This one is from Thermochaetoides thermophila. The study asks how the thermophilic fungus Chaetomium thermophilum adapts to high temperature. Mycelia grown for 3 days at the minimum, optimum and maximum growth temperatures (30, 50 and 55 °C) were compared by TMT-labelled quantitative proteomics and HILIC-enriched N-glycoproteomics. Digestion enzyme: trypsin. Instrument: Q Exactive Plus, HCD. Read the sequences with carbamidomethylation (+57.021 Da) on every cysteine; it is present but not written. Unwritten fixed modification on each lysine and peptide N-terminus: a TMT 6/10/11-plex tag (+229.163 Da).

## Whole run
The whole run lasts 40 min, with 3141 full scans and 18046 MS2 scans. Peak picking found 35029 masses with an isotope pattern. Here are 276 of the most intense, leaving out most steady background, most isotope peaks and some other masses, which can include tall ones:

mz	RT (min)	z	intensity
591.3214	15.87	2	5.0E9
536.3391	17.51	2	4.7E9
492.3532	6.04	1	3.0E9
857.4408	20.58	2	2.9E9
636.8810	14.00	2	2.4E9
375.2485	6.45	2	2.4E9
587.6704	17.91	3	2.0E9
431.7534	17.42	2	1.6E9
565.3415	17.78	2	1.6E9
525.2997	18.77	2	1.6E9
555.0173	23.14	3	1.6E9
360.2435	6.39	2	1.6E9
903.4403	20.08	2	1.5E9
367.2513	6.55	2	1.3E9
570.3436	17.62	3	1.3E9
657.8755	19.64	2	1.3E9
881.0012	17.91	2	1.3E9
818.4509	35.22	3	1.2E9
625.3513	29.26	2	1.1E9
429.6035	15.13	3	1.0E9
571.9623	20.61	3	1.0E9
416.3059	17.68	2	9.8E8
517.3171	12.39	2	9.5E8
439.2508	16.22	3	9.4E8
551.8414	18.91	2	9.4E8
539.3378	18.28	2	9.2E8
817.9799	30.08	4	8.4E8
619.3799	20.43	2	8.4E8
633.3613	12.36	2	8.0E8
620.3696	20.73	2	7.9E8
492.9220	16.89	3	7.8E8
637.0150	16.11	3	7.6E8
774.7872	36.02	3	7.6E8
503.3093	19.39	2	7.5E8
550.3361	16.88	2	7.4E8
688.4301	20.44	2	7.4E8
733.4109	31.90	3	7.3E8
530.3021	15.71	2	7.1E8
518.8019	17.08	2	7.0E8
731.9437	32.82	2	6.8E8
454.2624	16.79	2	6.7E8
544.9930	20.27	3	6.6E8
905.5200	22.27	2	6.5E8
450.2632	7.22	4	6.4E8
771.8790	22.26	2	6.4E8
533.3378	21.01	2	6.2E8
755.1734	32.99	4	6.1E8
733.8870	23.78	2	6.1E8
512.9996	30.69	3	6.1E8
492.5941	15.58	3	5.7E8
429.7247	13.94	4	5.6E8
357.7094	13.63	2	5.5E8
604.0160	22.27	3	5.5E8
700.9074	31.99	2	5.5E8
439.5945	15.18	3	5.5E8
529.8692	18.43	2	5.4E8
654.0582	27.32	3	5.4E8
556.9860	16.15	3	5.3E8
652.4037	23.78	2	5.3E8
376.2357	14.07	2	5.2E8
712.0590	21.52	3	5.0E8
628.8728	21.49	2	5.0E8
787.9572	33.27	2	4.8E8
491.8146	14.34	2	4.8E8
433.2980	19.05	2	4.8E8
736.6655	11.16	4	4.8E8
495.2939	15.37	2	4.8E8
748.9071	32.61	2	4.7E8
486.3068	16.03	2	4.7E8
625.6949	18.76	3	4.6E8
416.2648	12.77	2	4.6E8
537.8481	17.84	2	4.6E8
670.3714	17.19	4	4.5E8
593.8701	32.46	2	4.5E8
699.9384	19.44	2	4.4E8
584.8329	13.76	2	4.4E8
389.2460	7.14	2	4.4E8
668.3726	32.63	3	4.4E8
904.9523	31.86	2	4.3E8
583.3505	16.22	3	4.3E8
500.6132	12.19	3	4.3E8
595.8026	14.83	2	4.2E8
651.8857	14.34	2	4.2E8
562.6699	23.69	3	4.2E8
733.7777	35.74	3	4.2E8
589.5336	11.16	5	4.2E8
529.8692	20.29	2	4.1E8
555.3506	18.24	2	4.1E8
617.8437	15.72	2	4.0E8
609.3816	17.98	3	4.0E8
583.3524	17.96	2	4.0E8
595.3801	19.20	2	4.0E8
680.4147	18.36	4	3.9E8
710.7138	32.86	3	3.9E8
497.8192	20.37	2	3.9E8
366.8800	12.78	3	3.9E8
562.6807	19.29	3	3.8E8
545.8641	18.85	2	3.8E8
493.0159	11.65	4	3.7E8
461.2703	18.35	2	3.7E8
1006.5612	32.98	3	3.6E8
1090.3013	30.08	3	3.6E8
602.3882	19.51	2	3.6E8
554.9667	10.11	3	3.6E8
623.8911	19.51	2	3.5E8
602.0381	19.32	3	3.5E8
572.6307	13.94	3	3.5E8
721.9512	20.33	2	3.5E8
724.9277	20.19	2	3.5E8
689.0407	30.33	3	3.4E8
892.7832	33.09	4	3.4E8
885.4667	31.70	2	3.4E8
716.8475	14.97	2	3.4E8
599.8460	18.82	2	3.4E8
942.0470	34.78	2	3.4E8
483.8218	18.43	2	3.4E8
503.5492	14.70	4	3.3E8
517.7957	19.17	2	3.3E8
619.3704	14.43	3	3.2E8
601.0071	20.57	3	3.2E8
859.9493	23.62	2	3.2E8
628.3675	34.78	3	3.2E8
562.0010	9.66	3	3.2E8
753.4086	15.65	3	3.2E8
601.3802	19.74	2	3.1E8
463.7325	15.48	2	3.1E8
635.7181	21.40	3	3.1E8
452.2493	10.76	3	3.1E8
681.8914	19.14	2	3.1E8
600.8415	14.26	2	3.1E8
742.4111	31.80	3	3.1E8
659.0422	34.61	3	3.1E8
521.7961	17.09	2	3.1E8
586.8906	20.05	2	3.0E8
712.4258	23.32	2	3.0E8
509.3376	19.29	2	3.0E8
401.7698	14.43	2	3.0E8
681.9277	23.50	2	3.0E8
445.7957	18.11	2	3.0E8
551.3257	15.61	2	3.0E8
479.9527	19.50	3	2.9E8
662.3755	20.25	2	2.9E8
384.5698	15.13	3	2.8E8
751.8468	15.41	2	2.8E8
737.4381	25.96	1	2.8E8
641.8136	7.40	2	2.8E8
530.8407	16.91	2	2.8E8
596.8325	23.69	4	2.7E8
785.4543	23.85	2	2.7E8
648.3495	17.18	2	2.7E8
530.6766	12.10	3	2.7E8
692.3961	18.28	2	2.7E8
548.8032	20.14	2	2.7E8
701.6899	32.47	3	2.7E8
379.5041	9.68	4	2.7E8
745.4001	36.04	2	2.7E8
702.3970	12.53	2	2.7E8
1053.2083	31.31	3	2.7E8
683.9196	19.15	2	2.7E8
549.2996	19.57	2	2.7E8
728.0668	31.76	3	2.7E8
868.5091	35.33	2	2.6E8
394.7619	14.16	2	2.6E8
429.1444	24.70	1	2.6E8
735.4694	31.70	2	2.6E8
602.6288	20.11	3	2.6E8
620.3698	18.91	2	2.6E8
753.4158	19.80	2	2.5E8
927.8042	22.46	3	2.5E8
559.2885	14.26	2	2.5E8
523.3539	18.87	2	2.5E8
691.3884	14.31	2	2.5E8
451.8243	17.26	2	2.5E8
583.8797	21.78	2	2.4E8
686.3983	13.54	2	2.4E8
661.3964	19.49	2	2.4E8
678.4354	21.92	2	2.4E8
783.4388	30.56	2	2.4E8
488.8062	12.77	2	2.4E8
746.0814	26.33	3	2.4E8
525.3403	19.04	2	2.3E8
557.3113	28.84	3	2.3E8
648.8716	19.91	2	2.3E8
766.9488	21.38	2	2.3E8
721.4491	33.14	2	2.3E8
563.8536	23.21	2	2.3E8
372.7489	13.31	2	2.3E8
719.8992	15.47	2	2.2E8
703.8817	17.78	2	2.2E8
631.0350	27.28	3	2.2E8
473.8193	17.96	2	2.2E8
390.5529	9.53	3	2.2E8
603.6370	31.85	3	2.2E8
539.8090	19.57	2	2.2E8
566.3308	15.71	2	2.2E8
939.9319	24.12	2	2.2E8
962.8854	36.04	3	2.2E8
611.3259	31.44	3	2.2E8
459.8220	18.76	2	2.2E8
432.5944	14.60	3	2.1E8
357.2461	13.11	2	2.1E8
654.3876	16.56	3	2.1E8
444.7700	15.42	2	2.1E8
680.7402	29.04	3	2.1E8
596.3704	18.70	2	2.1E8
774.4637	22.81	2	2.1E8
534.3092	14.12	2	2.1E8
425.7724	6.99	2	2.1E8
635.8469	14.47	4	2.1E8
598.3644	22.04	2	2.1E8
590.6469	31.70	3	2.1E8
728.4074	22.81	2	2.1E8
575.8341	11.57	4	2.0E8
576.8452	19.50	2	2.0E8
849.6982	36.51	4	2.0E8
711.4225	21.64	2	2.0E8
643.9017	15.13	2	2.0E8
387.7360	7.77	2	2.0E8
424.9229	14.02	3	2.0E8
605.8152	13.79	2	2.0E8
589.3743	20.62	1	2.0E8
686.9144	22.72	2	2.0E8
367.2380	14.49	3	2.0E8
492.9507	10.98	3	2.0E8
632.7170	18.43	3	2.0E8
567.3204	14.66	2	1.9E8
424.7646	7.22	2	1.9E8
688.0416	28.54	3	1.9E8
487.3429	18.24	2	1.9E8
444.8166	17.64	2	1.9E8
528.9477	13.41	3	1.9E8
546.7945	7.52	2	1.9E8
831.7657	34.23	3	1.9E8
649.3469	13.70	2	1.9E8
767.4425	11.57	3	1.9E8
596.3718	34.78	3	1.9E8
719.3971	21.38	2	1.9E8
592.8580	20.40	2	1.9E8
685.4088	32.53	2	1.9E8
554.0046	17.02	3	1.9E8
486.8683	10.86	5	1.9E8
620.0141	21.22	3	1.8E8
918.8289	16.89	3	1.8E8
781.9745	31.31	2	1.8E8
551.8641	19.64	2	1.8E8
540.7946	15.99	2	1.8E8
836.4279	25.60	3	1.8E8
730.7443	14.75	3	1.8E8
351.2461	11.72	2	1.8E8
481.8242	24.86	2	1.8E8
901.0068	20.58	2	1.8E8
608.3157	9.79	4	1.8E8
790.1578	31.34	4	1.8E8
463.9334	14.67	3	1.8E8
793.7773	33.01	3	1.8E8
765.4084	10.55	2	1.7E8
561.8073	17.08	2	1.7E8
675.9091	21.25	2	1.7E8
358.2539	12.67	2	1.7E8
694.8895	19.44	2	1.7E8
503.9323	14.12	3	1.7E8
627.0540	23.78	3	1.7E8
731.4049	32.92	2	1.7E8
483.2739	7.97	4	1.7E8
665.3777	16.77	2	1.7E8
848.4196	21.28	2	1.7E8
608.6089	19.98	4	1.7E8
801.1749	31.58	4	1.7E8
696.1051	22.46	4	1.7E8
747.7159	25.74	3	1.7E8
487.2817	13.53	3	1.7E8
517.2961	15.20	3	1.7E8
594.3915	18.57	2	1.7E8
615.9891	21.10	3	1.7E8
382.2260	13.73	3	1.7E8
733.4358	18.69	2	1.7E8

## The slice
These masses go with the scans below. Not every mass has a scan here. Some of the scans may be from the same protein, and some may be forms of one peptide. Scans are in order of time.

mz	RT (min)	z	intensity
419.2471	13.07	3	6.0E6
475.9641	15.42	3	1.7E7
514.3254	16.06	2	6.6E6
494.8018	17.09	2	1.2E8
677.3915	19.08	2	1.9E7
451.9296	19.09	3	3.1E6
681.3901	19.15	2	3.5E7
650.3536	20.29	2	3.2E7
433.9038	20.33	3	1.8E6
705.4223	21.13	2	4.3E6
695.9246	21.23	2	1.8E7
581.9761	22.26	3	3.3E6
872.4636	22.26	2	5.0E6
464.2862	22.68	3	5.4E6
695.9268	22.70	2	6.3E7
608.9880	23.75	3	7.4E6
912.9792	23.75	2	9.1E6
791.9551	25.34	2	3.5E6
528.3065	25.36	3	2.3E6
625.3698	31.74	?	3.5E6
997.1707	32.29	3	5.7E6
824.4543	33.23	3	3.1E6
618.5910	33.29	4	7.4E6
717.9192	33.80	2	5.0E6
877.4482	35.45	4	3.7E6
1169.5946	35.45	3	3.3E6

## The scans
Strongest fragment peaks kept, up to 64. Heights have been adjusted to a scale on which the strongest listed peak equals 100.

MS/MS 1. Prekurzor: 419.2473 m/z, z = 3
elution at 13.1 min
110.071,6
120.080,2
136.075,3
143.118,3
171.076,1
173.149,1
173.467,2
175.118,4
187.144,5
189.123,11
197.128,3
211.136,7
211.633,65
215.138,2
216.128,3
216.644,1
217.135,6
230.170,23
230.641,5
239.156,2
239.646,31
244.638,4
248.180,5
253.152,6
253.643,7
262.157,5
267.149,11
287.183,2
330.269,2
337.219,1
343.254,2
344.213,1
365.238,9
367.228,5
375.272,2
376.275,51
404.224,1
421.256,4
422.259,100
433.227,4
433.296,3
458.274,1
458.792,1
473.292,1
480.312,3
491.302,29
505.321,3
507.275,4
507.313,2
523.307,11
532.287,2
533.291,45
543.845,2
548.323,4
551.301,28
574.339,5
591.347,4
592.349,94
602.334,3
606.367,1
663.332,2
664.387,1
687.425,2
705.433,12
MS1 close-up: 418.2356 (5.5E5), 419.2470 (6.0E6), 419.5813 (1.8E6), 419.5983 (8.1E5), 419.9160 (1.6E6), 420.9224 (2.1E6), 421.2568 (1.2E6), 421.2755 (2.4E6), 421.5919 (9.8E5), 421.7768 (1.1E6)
Suggested sequence: YTGLSEK (about even)
Peaks accounted for: 136.075 imm Y, 230.170 intact tag, 344.213 y4-18^2, 365.238 a1, 376.275 y1, 505.321 y2, 523.307 a3, 533.291 b3-18, 551.301 b3, 574.339 y3-18, 592.349 y3, 664.387 b4, 687.425 y4-18, 705.433 y4

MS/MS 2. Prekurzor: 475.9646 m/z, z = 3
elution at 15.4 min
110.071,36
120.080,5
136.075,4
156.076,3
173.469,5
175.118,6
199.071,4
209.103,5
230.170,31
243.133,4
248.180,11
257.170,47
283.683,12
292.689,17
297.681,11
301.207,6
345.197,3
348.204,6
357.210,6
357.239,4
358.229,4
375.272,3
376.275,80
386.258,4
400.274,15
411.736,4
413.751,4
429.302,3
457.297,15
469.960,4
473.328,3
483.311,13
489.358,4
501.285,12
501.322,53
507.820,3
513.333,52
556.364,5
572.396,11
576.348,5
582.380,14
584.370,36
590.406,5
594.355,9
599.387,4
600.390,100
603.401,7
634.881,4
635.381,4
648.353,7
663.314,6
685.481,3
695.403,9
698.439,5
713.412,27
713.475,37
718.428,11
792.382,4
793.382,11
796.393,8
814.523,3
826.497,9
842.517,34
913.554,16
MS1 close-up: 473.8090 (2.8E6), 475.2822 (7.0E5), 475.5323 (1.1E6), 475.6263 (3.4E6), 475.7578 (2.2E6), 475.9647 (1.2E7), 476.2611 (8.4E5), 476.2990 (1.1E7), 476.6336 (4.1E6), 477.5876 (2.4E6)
Suggested sequence: AVTVIEAHK (almost certain)
Peaks accounted for: 110.071 imm H, 209.103 int(AH), 230.170 intact tag, 243.133 int(IE), 257.170 y2^2, 292.689 y3^2, 301.207 b1, 348.204 y4-18^2, 357.210 y4^2, 376.275 y1, 400.274 b2, 413.751 y5^2, 469.960 precursor-18^3, 473.328 a3, 483.311 b3-18, 501.322 b3, 513.333 y2, 572.396 a4, 582.380 b4-18, 584.370 y3, 600.390 b4, 685.481 a5, 695.403 y4-18, 713.412 y4, 713.475 b5, 814.523 a6, 826.497 y5, 842.517 b6, 913.554 b7

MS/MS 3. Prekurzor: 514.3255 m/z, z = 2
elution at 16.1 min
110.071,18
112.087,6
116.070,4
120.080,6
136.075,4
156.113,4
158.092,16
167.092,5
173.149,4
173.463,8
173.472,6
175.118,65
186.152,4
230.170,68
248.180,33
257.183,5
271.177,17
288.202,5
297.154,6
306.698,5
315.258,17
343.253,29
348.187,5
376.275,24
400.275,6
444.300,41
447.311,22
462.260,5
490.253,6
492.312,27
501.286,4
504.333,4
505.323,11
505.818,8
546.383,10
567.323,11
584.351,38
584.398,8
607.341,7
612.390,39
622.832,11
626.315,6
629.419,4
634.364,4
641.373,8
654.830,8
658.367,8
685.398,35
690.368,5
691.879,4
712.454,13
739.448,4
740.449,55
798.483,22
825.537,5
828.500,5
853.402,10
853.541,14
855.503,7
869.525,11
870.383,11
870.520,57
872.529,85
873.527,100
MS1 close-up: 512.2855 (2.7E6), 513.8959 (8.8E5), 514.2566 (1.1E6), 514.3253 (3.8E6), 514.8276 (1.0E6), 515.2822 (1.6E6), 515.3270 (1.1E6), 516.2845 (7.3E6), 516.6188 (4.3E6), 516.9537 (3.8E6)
Suggested sequence: LTPAQLR (highly likely)
Peaks accounted for: 112.087 imm R-17, 158.092 y1-17, 175.118 y1, 230.170 intact tag, 271.177 y2-17, 288.202 y2, 297.154 int(PAQ), 315.258 a1, 343.253 b1, 444.300 b2, 505.323 precursor-18^2, 505.818 precursor-17^2, 567.323 y5-17, 584.351 y5, 584.398 a4, 612.390 b4, 685.398 y6, 712.454 a5, 740.449 b5, 825.537 a6, 853.541 b6

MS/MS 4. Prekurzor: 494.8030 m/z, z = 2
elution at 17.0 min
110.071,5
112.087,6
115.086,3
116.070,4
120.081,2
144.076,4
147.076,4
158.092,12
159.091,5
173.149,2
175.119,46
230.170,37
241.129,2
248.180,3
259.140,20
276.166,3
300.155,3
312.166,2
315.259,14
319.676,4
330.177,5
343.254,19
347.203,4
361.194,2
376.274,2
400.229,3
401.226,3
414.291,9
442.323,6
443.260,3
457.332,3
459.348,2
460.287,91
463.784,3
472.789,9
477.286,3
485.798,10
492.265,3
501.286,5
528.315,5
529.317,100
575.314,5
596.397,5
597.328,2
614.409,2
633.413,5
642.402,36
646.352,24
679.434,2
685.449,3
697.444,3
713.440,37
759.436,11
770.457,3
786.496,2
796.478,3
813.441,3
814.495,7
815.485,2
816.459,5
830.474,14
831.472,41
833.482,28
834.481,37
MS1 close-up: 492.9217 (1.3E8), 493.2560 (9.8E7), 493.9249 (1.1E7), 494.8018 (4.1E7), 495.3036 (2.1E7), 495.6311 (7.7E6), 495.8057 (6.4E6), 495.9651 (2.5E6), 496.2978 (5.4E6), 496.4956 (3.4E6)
Suggested sequence: IADLATR (almost certain)
Peaks accounted for: 112.087 imm R-17, 158.092 y1-17, 175.119 y1, 230.170 intact tag, 259.140 y2-17, 276.166 y2, 300.155 int(ADL), 315.259 a1, 330.177 y3-17, 343.254 b1, 347.203 y3, 414.291 b2, 443.260 y4-17, 460.287 y4, 485.798 precursor-18^2, 529.317 b3, 575.314 y5, 614.409 a4, 642.402 b4, 646.352 y6, 713.440 b5, 796.478 b6-18

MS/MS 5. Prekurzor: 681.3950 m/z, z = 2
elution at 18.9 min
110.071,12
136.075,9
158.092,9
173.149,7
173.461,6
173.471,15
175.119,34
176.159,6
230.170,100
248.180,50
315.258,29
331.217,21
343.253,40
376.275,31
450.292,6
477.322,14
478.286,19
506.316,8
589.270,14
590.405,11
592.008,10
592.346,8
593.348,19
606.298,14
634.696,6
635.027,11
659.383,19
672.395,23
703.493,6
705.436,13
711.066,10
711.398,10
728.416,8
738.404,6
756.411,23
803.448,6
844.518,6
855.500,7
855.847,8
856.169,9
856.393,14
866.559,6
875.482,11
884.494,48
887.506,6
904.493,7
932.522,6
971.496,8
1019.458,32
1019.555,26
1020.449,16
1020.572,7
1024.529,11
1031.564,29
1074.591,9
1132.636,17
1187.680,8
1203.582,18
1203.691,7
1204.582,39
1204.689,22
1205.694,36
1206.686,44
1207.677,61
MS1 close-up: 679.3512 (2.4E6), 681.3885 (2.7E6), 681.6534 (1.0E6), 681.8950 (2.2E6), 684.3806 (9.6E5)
Suggested sequence: TFPTAAGVGVGR (more likely than not); ISSGTAGTLGLR (less likely)
The evidence is split between these peptides.
Peaks accounted for, assuming the first: 158.092 y1-17, 175.119 y1, 230.170 intact tag, 331.217 b1, 450.292 a2, 478.286 b2, 875.482 b7, 884.494 y10, 1031.564 b9
Looks chimeric with: IYSYPGNYR (2+), giving 506.316 b2, 593.348 b3, 606.298 y5, 756.411 b4, 856.393 y7, 1019.458 y8, 1024.529 b7

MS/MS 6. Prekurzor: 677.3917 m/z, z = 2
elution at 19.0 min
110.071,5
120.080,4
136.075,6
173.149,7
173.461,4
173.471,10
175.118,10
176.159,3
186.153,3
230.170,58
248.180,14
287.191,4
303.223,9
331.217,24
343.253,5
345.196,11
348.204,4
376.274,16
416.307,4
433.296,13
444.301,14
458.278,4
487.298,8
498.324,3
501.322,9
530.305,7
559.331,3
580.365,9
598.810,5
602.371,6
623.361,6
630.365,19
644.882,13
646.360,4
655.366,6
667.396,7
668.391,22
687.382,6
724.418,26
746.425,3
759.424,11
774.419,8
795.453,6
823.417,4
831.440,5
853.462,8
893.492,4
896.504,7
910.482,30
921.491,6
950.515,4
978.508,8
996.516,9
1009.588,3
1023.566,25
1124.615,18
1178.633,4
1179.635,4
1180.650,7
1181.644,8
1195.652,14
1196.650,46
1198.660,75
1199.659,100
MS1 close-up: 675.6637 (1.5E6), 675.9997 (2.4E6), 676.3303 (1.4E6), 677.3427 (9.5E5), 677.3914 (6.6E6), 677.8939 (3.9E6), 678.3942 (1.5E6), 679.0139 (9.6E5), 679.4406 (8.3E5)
Suggested sequence: TLGEGSFGK (almost certain)
Peaks accounted for: 120.080 imm F, 230.170 intact tag, 303.223 a1, 331.217 b1, 376.274 y1, 416.307 a2, 433.296 y2, 444.301 b2, 501.322 b3, 580.365 y3, 602.371 a4, 630.365 b4, 667.396 y4, 668.391 precursor-18^2, 687.382 b5, 724.418 y5, 746.425 a6, 774.419 b6, 853.462 y6, 893.492 a7, 910.482 y7, 921.491 b7, 950.515 a8, 978.508 b8, 1023.566 y8

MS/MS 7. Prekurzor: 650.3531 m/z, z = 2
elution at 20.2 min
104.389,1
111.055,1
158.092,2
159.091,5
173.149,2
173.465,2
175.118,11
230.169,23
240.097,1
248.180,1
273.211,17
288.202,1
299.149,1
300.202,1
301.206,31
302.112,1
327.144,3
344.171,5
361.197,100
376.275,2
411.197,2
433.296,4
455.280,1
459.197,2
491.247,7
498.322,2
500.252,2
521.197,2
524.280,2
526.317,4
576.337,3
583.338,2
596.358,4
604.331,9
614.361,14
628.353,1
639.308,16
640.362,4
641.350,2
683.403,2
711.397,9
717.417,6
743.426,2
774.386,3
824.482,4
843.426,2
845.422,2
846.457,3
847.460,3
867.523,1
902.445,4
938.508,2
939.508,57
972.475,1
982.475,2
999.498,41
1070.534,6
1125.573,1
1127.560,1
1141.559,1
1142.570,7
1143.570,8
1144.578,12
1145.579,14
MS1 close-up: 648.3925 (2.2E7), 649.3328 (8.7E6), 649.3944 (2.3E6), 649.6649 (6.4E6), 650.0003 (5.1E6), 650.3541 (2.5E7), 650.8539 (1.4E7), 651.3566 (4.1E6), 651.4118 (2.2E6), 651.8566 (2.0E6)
Suggested sequence: APGAGGALDWR (almost certain)
Peaks accounted for: 158.092 y1-17, 159.091 imm W, 175.118 y1, 230.169 intact tag, 273.211 a1, 301.206 b1, 302.112 int(DW), 344.171 y2-17, 361.197 y2, 411.197 int(PGAGGA), 455.280 b3, 459.197 y3-17, 491.247 y10-18^2, 498.322 a4, 500.252 y10^2, 526.317 b4, 583.338 b5, 640.362 b6, 641.350 precursor-18^2, 683.403 a7, 711.397 b7, 774.386 y7, 824.482 b8, 845.422 y8, 902.445 y9, 939.508 b9, 982.475 y10-17, 999.498 y10
Looks chimeric with: TCLLEQENDPTQLR (3+), giving 288.202 y2, 604.331 b3, 614.361 y5, 717.417 b4, 843.426 y7, 846.457 b5, 972.475 y8

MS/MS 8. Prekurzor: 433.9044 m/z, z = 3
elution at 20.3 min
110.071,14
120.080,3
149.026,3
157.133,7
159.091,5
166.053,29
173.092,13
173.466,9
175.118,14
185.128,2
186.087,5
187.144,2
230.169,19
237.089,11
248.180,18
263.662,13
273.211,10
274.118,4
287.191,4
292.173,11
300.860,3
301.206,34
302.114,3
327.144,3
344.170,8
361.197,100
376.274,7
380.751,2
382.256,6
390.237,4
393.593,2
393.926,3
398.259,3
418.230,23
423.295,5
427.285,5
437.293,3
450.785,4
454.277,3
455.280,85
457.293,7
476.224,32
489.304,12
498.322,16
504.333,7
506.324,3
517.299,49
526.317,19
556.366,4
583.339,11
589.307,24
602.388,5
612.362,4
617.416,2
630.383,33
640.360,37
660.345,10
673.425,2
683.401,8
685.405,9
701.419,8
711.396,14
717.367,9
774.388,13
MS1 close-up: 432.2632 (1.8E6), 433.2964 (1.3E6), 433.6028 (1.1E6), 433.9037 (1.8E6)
Same neutral mass as scan 7, at another charge and at about the same time. Shared peaks include that scan's b3, b4, b5, b6, b7, y1, y2 and y7.
Suggested sequence: APGAGGALDWR (almost certain)
Peaks accounted for: 157.133 int(AL-28), 159.091 imm W, 175.118 y1, 185.128 int(AL), 186.087 int(GAG), 230.169 intact tag, 273.211 a1, 274.118 int(DW-28), 301.206 b1, 302.114 int(DW), 344.170 y2-17, 361.197 y2, 398.259 b2, 427.285 a3, 455.280 b3, 476.224 y3, 498.322 a4, 526.317 b4, 583.339 b5, 589.307 y4, 612.362 a6, 640.360 b6, 660.345 y5, 683.401 a7, 711.396 b7, 717.367 y6, 774.388 y7

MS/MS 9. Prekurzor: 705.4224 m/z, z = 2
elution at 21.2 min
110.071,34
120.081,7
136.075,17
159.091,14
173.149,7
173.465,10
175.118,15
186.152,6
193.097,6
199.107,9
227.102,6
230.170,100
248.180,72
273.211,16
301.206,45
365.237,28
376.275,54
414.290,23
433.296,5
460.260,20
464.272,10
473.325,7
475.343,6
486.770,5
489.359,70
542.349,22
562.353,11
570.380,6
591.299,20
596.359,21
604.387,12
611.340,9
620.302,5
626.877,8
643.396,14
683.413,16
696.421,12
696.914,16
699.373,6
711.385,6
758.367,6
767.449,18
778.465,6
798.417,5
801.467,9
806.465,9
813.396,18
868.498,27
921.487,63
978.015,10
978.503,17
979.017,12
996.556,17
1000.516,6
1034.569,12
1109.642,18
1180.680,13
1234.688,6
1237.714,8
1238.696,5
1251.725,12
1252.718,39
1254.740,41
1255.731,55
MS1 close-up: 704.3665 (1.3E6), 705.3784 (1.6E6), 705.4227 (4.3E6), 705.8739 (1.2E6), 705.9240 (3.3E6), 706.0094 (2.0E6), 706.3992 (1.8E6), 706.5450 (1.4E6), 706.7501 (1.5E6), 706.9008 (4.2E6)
Suggested sequence: ALQTYDLK (almost certain)
Peaks accounted for: 136.075 imm Y, 230.170 intact tag, 273.211 a1, 301.206 b1, 376.275 y1, 414.290 b2, 489.359 y2, 542.349 b3, 604.387 y3, 643.396 b4, 696.421 precursor-18^2, 696.914 precursor-17^2, 767.449 y4, 778.465 a5, 806.465 b5, 868.498 y5, 921.487 b6, 996.556 y6, 1034.569 b7, 1109.642 y7

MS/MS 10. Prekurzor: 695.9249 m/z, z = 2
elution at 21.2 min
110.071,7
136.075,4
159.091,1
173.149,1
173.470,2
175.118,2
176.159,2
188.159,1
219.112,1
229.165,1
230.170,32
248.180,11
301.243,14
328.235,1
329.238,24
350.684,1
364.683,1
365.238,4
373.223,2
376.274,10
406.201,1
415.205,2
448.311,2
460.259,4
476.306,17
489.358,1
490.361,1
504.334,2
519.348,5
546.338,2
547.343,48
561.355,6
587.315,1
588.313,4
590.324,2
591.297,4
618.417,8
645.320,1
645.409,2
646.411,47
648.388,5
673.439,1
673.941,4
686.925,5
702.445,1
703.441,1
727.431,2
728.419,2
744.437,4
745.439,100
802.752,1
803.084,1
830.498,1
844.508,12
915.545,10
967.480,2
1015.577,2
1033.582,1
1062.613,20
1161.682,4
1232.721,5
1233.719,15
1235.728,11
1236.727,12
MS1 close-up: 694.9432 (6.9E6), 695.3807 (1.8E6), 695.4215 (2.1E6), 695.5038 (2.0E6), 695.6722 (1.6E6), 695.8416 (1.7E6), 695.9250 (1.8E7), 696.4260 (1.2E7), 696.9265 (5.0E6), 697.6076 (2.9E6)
Suggested sequence: VFAVPSGQK (almost certain)
Peaks accounted for: 219.112 int(FA), 230.170 intact tag, 301.243 a1, 329.238 b1, 373.223 y5^2, 376.274 y1, 448.311 a2, 476.306 b2, 504.334 y2, 519.348 a3, 547.343 b3, 561.355 y3, 618.417 a4, 646.411 b4, 648.388 y4, 686.925 precursor-18^2, 727.431 y5-18, 728.419 y5-17, 745.439 y5, 830.498 b6, 844.508 y6, 915.545 y7, 1015.577 b8, 1062.613 y8

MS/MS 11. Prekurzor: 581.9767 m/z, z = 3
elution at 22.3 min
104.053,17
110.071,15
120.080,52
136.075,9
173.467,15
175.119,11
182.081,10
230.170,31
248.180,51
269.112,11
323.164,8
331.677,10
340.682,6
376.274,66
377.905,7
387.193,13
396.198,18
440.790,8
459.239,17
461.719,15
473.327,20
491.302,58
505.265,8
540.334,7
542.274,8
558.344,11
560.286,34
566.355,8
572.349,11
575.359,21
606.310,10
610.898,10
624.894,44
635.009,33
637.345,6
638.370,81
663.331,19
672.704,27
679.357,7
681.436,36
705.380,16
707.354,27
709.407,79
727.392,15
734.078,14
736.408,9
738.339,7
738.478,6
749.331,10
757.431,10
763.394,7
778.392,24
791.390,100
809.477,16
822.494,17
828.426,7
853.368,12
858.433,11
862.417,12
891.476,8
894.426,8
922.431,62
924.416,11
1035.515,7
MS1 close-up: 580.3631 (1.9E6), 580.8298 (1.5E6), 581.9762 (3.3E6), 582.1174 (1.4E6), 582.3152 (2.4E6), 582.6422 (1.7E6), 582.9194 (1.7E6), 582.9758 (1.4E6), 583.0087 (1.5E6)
Suggested sequence: QM[+15.9949]TGQMLAFDK (almost certain)
Peaks accounted for: 104.053 imm M, 120.080 imm F, 230.170 intact tag, 376.274 y1, 491.302 y2, 505.265 b2, 606.310 b3, 638.370 y3, 663.331 b4, 709.407 y4, 727.392 b5-64, 763.394 a5, 791.390 b5, 822.494 y5, 858.433 b6-64, 922.431 b6, 1035.515 b7

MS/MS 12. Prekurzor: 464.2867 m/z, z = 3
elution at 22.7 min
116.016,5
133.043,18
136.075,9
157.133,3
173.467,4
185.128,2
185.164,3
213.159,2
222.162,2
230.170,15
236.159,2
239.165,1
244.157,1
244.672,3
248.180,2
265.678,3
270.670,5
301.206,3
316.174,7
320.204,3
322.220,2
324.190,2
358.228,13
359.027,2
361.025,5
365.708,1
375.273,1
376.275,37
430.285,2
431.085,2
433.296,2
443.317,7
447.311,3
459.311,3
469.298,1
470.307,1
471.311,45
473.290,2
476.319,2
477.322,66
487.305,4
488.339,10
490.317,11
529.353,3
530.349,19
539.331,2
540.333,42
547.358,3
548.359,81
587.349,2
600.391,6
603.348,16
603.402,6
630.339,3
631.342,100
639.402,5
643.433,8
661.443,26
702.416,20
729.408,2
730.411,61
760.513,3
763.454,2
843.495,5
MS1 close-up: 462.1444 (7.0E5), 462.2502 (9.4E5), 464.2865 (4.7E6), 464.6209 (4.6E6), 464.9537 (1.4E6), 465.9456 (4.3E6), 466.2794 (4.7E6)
Suggested sequence: AGLCVLATK (almost certain)
Peaks accounted for: 133.043 imm C(cam), 157.133 int(LA-28), 185.128 int(LA), 185.164 int(VL-28), 213.159 int(VL), 230.170 intact tag, 239.165 y2^2, 265.678 y3-18^2, 301.206 b1, 322.220 y4-18^2, 358.228 b2, 376.275 y1, 443.317 a3, 459.311 y2-18, 471.311 b3, 477.322 y2, 530.349 y3-18, 548.359 y3, 603.348 a4, 631.342 b4, 643.433 y4-18, 661.443 y4, 702.416 a5, 730.411 b5, 760.513 y5, 843.495 b6

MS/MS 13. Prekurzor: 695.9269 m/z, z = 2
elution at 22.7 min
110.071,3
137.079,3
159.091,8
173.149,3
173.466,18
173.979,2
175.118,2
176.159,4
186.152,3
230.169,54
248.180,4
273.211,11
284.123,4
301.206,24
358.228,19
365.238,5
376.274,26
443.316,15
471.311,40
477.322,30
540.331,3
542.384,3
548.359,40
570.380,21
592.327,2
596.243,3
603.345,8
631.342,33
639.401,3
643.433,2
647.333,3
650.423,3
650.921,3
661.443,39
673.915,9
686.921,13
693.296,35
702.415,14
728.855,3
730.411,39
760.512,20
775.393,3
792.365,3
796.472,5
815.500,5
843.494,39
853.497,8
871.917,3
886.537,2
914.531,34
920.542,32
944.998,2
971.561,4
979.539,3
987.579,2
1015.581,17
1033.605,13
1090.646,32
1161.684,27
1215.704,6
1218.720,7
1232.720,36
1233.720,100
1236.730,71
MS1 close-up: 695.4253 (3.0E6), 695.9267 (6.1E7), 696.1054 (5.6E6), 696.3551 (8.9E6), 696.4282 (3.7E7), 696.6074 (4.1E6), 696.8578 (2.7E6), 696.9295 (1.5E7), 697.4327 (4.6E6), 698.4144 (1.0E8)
The same neutral mass as scan 12, in a different charge state and at about the same time. Shared peaks include that scan's b4, b5, b6, y1, y2, y3, y4 and y5.
Suggested sequence: AGLCVLATK (almost certain)
Peaks accounted for: 230.169 intact tag, 273.211 a1, 301.206 b1, 358.228 b2, 376.274 y1, 443.316 a3, 471.311 b3, 477.322 y2, 548.359 y3, 603.345 a4, 631.342 b4, 643.433 y4-18, 661.443 y4, 686.921 precursor-18^2, 702.415 a5, 730.411 b5, 760.512 y5, 815.500 a6, 843.494 b6, 886.537 a7, 914.531 b7, 920.542 y6, 987.579 a8, 1015.581 b8, 1090.646 y8

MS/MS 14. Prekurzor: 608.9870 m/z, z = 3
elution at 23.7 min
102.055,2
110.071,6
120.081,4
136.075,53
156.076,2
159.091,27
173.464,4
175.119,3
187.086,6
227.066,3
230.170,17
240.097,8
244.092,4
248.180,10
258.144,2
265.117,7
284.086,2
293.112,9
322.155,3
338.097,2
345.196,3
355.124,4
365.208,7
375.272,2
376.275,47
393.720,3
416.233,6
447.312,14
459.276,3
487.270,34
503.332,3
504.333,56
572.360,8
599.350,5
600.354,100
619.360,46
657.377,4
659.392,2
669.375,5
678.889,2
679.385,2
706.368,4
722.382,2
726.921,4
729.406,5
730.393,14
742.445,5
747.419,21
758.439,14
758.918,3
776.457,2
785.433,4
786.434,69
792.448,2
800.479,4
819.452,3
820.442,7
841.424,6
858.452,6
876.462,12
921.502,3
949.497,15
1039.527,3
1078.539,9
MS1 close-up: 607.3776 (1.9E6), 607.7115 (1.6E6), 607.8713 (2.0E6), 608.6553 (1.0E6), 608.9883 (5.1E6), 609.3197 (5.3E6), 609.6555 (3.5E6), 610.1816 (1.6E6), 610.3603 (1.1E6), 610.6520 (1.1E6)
Suggested sequence: DAALWYEQDGAK (almost certain)
Peaks accounted for: 102.055 imm E, 136.075 imm Y, 159.091 imm W, 230.170 intact tag, 244.092 int(QD), 265.117 int(YE-28), 293.112 int(YE), 345.196 b1, 365.208 y5-18^2, 376.275 y1, 416.233 b2, 447.312 y2, 459.276 a3, 487.270 b3, 504.333 y3, 572.360 a4, 600.354 b4, 619.360 y4, 729.406 y5-18, 730.393 y5-17, 747.419 y5, 758.439 a5, 786.434 b5, 858.452 y6-18, 876.462 y6, 921.502 a6, 949.497 b6, 1039.527 y7, 1078.539 b7

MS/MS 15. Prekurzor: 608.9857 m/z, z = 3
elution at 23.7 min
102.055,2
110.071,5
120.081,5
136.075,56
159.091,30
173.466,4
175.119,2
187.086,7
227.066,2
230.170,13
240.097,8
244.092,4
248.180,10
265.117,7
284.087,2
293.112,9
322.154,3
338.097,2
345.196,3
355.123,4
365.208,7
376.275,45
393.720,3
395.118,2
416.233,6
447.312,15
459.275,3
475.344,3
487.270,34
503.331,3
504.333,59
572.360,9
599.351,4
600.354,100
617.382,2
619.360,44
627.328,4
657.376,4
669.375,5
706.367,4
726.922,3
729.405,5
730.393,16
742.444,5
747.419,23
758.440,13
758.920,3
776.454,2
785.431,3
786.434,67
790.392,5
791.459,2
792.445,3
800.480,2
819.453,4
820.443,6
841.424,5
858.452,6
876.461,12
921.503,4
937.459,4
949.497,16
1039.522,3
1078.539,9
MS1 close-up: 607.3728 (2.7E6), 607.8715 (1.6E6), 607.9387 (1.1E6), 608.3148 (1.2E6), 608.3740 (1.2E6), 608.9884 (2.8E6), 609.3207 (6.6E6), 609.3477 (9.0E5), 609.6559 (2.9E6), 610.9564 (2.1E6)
The same precursor as scan 14 and at about the same time. Shared peaks include scan 14's b7, y1, y2, y3, y4, y5, y6 and y7.
Suggested sequence: DAALWYEQDGAK (almost certain)
Peaks accounted for: 102.055 imm E, 136.075 imm Y, 159.091 imm W, 230.170 intact tag, 244.092 int(QD), 265.117 int(YE-28), 293.112 int(YE), 345.196 b1, 365.208 y5-18^2, 376.275 y1, 416.233 b2, 447.312 y2, 459.275 a3, 487.270 b3, 504.333 y3, 572.360 a4, 600.354 b4, 619.360 y4, 729.405 y5-18, 730.393 y5-17, 747.419 y5, 758.440 a5, 786.434 b5, 858.452 y6-18, 876.461 y6, 921.503 a6, 949.497 b6, 1039.522 y7, 1078.539 b7

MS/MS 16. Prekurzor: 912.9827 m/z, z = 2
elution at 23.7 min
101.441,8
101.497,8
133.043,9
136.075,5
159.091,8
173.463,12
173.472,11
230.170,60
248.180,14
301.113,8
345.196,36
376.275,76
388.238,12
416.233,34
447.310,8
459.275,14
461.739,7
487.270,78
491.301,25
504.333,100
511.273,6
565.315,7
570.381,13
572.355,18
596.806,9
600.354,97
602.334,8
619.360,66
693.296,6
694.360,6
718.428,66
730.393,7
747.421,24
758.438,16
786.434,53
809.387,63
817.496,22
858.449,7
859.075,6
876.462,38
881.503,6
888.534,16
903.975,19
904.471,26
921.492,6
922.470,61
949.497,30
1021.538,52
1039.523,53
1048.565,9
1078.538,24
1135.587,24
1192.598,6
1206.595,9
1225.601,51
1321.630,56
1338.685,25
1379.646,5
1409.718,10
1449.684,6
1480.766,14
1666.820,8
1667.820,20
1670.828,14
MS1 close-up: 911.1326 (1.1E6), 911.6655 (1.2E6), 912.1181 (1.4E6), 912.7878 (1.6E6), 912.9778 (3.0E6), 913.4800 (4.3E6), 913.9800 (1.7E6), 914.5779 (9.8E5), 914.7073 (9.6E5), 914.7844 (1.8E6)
Same neutral mass as scan 14, in a different charge state and at about the same time. The peaks in common include that scan's b7, y1, y2, y3, y4, y5, y6 and y7.
Suggested sequence: DAALWYEQDGAK (almost certain)
Peaks accounted for: 136.075 imm Y, 159.091 imm W, 230.170 intact tag, 301.113 int(QDG), 345.196 b1, 376.275 y1, 388.238 a2, 416.233 b2, 447.310 y2, 459.275 a3, 487.270 b3, 504.333 y3, 572.355 a4, 600.354 b4, 602.334 y4-17, 619.360 y4, 730.393 y5-17, 747.421 y5, 758.438 a5, 786.434 b5, 858.449 y6-18, 876.462 y6, 903.975 precursor-18^2, 904.471 precursor-17^2, 949.497 b6, 1039.523 y7, 1078.538 b7, 1206.595 b8, 1225.601 y8, 1321.630 b9, 1338.685 y9, 1409.718 y10, 1449.684 b11, 1480.766 y11

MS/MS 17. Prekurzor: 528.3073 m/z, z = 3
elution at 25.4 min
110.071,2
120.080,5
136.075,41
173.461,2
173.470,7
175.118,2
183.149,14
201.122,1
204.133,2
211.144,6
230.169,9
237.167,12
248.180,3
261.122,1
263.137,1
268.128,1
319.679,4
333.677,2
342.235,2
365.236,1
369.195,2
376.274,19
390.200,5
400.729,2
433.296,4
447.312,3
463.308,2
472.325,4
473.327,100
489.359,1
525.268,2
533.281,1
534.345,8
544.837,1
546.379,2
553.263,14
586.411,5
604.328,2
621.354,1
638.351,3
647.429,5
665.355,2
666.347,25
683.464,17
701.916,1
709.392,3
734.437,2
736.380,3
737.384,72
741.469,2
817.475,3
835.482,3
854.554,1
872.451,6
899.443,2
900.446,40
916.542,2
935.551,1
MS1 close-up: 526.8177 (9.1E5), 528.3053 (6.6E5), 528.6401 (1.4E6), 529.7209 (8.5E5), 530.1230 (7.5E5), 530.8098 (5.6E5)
Suggested sequence: CYIAYPLPK (almost certain)
Peaks accounted for: 136.075 imm Y, 183.149 int(PL-28), 211.144 int(PL), 230.169 intact tag, 237.167 y2^2, 261.122 int(YP), 342.235 y4^2, 376.274 y1, 390.200 b1, 473.327 y2, 525.268 a2, 553.263 b2, 586.411 y3, 638.351 a3, 666.347 b3, 683.464 y4, 709.392 a4, 737.384 b4, 872.451 a5, 900.446 b5

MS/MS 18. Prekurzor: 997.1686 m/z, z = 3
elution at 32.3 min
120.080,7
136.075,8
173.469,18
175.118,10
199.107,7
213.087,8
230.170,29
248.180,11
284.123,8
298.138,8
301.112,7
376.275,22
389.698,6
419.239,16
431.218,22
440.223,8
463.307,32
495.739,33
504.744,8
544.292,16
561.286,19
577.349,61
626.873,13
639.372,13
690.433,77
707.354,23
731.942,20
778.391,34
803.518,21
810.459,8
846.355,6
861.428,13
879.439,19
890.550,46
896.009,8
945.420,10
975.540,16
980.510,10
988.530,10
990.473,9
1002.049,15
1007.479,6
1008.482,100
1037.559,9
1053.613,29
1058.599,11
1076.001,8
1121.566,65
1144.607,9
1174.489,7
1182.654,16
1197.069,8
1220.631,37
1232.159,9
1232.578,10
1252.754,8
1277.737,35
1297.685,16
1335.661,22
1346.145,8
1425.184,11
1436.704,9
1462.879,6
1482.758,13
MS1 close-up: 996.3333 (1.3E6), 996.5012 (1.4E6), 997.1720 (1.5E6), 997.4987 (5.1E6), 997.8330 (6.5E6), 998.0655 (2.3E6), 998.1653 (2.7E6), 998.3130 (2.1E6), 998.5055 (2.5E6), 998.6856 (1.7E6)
Suggested sequence: GQEYATEIVDTAGQDEYSILNSK (almost certain)
Peaks accounted for: 136.075 imm Y, 230.170 intact tag, 301.112 int(GQD), 376.275 y1, 463.307 y2, 544.292 b3, 577.349 y3, 690.433 y4, 707.354 b4, 778.391 b5, 803.518 y5, 861.428 b6-18, 879.439 b6, 890.550 y6, 990.473 b7-18, 1008.482 b7, 1053.613 y7, 1121.566 b8, 1182.654 y8, 1220.631 b9, 1297.685 y9, 1335.661 b10, 1436.704 b11, 1482.758 y11

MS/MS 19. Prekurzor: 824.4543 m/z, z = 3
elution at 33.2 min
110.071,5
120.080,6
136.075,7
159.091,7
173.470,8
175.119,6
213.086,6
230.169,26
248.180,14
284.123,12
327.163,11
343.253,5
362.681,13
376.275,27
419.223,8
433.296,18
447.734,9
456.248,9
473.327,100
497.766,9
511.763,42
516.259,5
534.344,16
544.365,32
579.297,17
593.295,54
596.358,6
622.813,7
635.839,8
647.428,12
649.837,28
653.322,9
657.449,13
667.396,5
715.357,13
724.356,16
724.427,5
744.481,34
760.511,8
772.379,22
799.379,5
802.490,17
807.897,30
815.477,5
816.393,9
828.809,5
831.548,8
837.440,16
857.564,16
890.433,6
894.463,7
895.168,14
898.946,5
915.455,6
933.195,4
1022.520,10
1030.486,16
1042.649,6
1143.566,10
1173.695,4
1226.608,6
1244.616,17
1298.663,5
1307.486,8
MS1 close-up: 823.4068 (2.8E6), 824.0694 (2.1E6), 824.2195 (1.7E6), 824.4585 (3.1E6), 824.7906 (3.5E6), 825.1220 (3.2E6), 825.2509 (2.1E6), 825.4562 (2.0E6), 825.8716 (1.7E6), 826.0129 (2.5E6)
Suggested sequence: DGNHALGQYLMNALSLAPK (almost certain)
Peaks accounted for: 110.071 imm H, 136.075 imm Y, 230.169 intact tag, 327.163 b4^2, 362.681 b5^2, 376.275 y1, 419.223 b6^2, 447.734 b7^2, 473.327 y2, 511.763 b8^2, 516.259 b3, 544.365 y3, 593.295 b9^2, 649.837 b10^2, 653.322 b4, 657.449 y4, 715.357 b11^2, 724.356 b5, 744.481 y5, 772.379 b12^2, 799.379 b13-17^2, 807.897 b13^2, 837.440 b6, 857.564 y6, 894.463 b7, 898.946 b15-18^2, 1022.520 b8, 1042.649 y8, 1173.695 y9, 1298.663 b10

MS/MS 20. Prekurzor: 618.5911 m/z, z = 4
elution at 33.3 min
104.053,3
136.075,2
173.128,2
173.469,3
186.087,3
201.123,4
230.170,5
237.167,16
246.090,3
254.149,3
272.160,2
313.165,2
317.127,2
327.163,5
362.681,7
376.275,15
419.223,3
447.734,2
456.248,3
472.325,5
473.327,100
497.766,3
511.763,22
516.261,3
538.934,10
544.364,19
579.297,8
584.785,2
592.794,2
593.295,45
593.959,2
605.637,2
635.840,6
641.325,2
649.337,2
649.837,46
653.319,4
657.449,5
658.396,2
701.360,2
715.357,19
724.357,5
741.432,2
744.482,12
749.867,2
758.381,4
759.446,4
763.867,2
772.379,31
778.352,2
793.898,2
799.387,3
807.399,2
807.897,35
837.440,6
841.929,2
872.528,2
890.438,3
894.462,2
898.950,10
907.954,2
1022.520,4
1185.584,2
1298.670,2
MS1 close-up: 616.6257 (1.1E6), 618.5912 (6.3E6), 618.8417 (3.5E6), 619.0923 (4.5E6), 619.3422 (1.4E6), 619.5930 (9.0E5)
Same neutral mass as scan 19, in a different charge state and at about the same time. Shared peaks include scan 19's b11^2, b12^2, b13^2, y1, y2, y3, y4 and y5.
Suggested sequence: DGNHALGQYLMNALSLAPK (almost certain)
Peaks accounted for: 104.053 imm M, 136.075 imm Y, 173.128 int(LS-28), 186.087 int(GQ), 201.123 int(LS), 230.170 intact tag, 237.167 y2^2, 246.090 int(MN), 254.149 int(ALS-18), 272.160 int(ALS), 317.127 int(MNA), 327.163 b4^2, 362.681 b5^2, 376.275 y1, 419.223 b6^2, 447.734 b7^2, 473.327 y2, 511.763 b8^2, 516.261 b3, 544.364 y3, 584.785 b9-17^2, 593.295 b9^2, 641.325 b10-17^2, 649.837 b10^2, 653.319 b4, 657.449 y4, 715.357 b11^2, 724.357 b5, 744.482 y5, 763.867 b12-17^2, 772.379 b12^2, 799.387 b13-17^2, 807.897 b13^2, 837.440 b6, 894.462 b7, 898.950 b15-18^2, 907.954 b15^2, 1022.520 b8, 1185.584 b9, 1298.670 b10

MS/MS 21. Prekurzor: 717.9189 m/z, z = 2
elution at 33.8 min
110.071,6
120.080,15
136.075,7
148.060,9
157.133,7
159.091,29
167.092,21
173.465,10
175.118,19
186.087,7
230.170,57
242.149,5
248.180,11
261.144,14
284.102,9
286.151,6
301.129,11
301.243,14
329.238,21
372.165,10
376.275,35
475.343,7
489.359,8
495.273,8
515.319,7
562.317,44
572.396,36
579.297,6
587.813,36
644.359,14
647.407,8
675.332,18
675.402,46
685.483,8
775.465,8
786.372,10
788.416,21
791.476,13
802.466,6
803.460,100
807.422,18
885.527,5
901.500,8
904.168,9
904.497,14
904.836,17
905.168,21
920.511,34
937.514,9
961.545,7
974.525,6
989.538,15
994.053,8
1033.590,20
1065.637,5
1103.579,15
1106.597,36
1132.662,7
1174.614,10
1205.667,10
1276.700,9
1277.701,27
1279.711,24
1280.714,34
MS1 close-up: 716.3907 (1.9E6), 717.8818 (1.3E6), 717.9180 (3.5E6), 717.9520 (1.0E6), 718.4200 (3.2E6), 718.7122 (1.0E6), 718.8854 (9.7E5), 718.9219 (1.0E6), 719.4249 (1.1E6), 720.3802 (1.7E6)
Suggested sequence: VWEYLLVQR (almost certain)
Peaks accounted for: 136.075 imm Y, 159.091 imm W, 175.118 y1, 230.170 intact tag, 286.151 y2-17, 301.243 a1, 329.238 b1, 515.319 b2, 644.359 b3, 791.476 y6, 807.422 b4, 920.511 b5, 1033.590 b6, 1106.597 y8, 1132.662 b7

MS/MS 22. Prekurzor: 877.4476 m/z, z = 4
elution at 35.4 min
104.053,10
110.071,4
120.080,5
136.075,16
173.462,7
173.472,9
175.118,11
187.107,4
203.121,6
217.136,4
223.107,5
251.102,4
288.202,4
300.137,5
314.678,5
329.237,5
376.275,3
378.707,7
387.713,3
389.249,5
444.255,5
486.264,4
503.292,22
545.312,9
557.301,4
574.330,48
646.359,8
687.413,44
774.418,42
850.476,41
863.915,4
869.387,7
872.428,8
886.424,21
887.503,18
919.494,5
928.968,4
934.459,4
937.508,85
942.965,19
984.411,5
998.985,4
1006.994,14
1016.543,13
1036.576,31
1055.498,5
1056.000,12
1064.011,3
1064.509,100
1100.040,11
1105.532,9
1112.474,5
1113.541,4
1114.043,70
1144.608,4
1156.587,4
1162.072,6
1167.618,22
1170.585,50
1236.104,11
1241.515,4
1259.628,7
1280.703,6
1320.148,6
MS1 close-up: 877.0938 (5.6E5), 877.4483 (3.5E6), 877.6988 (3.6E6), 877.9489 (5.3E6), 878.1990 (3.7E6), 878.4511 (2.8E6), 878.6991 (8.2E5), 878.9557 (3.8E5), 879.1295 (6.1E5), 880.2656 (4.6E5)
Suggested sequence: VSETQIEQDFNNHIQDVLMVSYLANTIR (almost certain)
Peaks accounted for: 104.053 imm M, 110.071 imm H, 120.080 imm F, 136.075 imm Y, 175.118 y1, 187.107 int(VS), 223.107 int(SY-28), 251.102 int(SY), 288.202 y2, 329.237 b1, 389.249 y3, 486.264 y4-17, 503.292 y4, 545.312 b3, 557.301 y5-17, 574.330 y5, 646.359 b4, 687.413 y6, 774.418 b5, 850.476 y7, 886.424 b13^2, 887.503 b6, 919.494 y8-18, 934.459 b14-17^2, 937.508 y8, 942.965 b14^2, 1006.994 b15^2, 1016.543 b7, 1036.576 y9, 1055.498 b16-18^2, 1056.000 b16-17^2, 1064.509 b16^2, 1105.532 b17-17^2, 1114.043 b17^2, 1144.608 b8, 1162.072 b18-17^2, 1167.618 y10, 1170.585 b18^2, 1236.104 b19^2, 1259.628 b9, 1280.703 y11, 1320.148 b21-18^2

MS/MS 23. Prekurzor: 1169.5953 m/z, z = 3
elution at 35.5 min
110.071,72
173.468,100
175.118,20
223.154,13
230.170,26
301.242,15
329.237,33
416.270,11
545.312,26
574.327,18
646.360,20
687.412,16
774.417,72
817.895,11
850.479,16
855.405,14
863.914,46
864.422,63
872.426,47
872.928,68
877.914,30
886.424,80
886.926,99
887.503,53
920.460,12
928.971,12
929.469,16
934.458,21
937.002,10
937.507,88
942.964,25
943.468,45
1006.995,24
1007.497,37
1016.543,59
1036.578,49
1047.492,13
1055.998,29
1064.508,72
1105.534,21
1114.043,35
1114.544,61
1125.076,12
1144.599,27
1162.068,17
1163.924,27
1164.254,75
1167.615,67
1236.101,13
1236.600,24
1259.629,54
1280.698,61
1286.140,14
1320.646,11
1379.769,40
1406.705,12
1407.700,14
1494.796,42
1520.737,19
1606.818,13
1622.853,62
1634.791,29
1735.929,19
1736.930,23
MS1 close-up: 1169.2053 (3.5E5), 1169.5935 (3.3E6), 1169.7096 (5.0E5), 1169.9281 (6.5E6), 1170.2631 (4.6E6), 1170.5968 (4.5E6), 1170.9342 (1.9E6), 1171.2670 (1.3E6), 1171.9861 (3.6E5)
Same neutral mass as scan 22, in a different charge state and at about the same time. The peaks in common include scan 22's y1, y5, y6, y7, y8, y9, y10 and y11.
Suggested sequence: VSETQIEQDFNNHIQDVLMVSYLANTIR (almost certain)
Peaks accounted for: 110.071 imm H, 175.118 y1, 230.170 intact tag, 301.242 a1, 329.237 b1, 416.270 b2, 545.312 b3, 574.327 y5, 646.360 b4, 687.412 y6, 774.417 b5, 850.479 y7, 877.914 b13-17^2, 886.424 b13^2, 886.926 b13^2 13C, 887.503 b6, 934.458 b14-17^2, 937.002 y16^2, 937.507 y8, 942.964 b14^2, 943.468 b14^2 13C, 1006.995 b15^2, 1007.497 b15^2 13C, 1016.543 b7, 1036.578 y9, 1055.998 b16-17^2, 1064.508 b16^2, 1105.534 b17-17^2, 1114.043 b17^2, 1114.544 b17^2 13C, 1144.599 b8, 1162.068 b18-17^2, 1163.924 precursor-17^3, 1164.254 precursor-17^3 13C, 1167.615 y10, 1236.101 b19^2, 1236.600 b19^2 13C, 1259.629 b9, 1280.698 y11, 1320.646 b21-17^2, 1379.769 y12, 1406.705 b10, 1407.700 b10 13C, 1494.796 y13, 1520.737 b11, 1622.853 y14, 1634.791 b12, 1735.929 y15, 1736.930 y15 13C

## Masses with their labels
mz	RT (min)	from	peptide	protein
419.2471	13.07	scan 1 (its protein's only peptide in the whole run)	YTGLSEK (only a guess)	Uncharacterized protein (G0RYC1), if the peptide is right (rests on one peptide)
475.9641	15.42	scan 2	AVTVIEAHK	Putative autophagy protein (G0RZ84)
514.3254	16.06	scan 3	LTPAQLR	Putative U3 snoRNP protein (G0S872)
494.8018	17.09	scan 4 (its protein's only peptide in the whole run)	IADLATR	GOLD domain-containing protein (G0S9A5) (rests on one peptide)
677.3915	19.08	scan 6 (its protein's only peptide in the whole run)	TLGEGSFGK	non-specific serine/threonine protein kinase (G0SDB6) (rests on one peptide)
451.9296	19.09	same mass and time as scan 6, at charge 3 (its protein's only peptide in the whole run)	TLGEGSFGK	non-specific serine/threonine protein kinase (G0SDB6) (rests on one peptide)
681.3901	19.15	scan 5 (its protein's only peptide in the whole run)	TFPTAAGVGVGR (uncertain)	Peroxisomal membrane protein PEX14 (G0RY02), if the peptide is right (rests on one peptide)
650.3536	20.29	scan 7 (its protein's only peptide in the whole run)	APGAGGALDWR	Eukaryotic translation initiation factor 3 subunit D (G0RZN4) (rests on one peptide)
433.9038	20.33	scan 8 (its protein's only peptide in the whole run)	APGAGGALDWR	Eukaryotic translation initiation factor 3 subunit D (G0RZN4) (rests on one peptide)
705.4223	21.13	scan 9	ALQTYDLK	Putative U3 snoRNP protein (G0S872)
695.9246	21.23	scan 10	VFAVPSGQK	Putative autophagy protein (G0RZ84)
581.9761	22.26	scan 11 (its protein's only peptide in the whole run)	QM[+15.9949]TGQMLAFDK	Sm protein B (G0SHQ3) (rests on one peptide)
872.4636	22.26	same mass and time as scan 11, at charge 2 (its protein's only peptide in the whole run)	QM[+15.9949]TGQMLAFDK	Sm protein B (G0SHQ3) (rests on one peptide)
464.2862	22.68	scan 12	AGLCVLATK	Vesicular-fusion protein sec17-like protein (G0S051)
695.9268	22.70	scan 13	AGLCVLATK	Vesicular-fusion protein sec17-like protein (G0S051)
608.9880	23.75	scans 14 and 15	DAALWYEQDGAK	Vesicular-fusion protein sec17-like protein (G0S051)
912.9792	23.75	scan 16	DAALWYEQDGAK	Vesicular-fusion protein sec17-like protein (G0S051)
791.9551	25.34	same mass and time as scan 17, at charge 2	CYIAYPLPK	Putative autophagy protein (G0RZ84)
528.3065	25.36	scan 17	CYIAYPLPK	Putative autophagy protein (G0RZ84)
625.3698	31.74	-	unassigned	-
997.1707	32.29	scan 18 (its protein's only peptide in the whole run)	GQEYATEIVDTAGQDEYSILNSK	Putative GTP-binding protein (G0S7G1) (rests on one peptide)
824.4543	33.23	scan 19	DGNHALGQYLMNALSLAPK	Eukaryotic translation initiation factor 3 subunit F (G0SDJ3)
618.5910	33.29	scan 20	DGNHALGQYLMNALSLAPK	Eukaryotic translation initiation factor 3 subunit F (G0SDJ3)
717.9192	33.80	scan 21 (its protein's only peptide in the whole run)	VWEYLLVQR	Actin-related protein 4 (G0SBW4) (rests on one peptide)
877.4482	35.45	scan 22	VSETQIEQDFNNHIQDVLMVSYLANTIR	Eukaryotic translation initiation factor 3 subunit F (G0SDJ3)
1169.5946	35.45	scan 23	VSETQIEQDFNNHIQDVLMVSYLANTIR	Eukaryotic translation initiation factor 3 subunit F (G0SDJ3)

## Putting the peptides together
- Scans 2, 10 and 17: 3 peptides of Putative autophagy protein (CTHT_0002060, G0RZ84, Chaetomium thermophilum). These scans cover residues 136-144, 181-189 and 216-224 of its 446 residues.
- Scans 3 and 9: 2 peptides of Putative U3 snoRNP protein (CTHT_0037800, G0S872, Chaetomium thermophilum). These scans cover residues 70-77 and 583-589 of its 1049 residues.
- Scans 12, 13, 14, 15 and 16: 2 peptides of Vesicular-fusion protein sec17-like protein (CTHT_0008760, G0S051, Chaetomium thermophilum). These scans cover residues 142-153 and 204-212 of its 291 residues.
- Scans 19, 20, 22 and 23: 2 peptides of Eukaryotic translation initiation factor 3 subunit F (CTHT_0051990, G0SDJ3, Chaetomium thermophilum). These scans cover residues 249-295 of its 384 residues.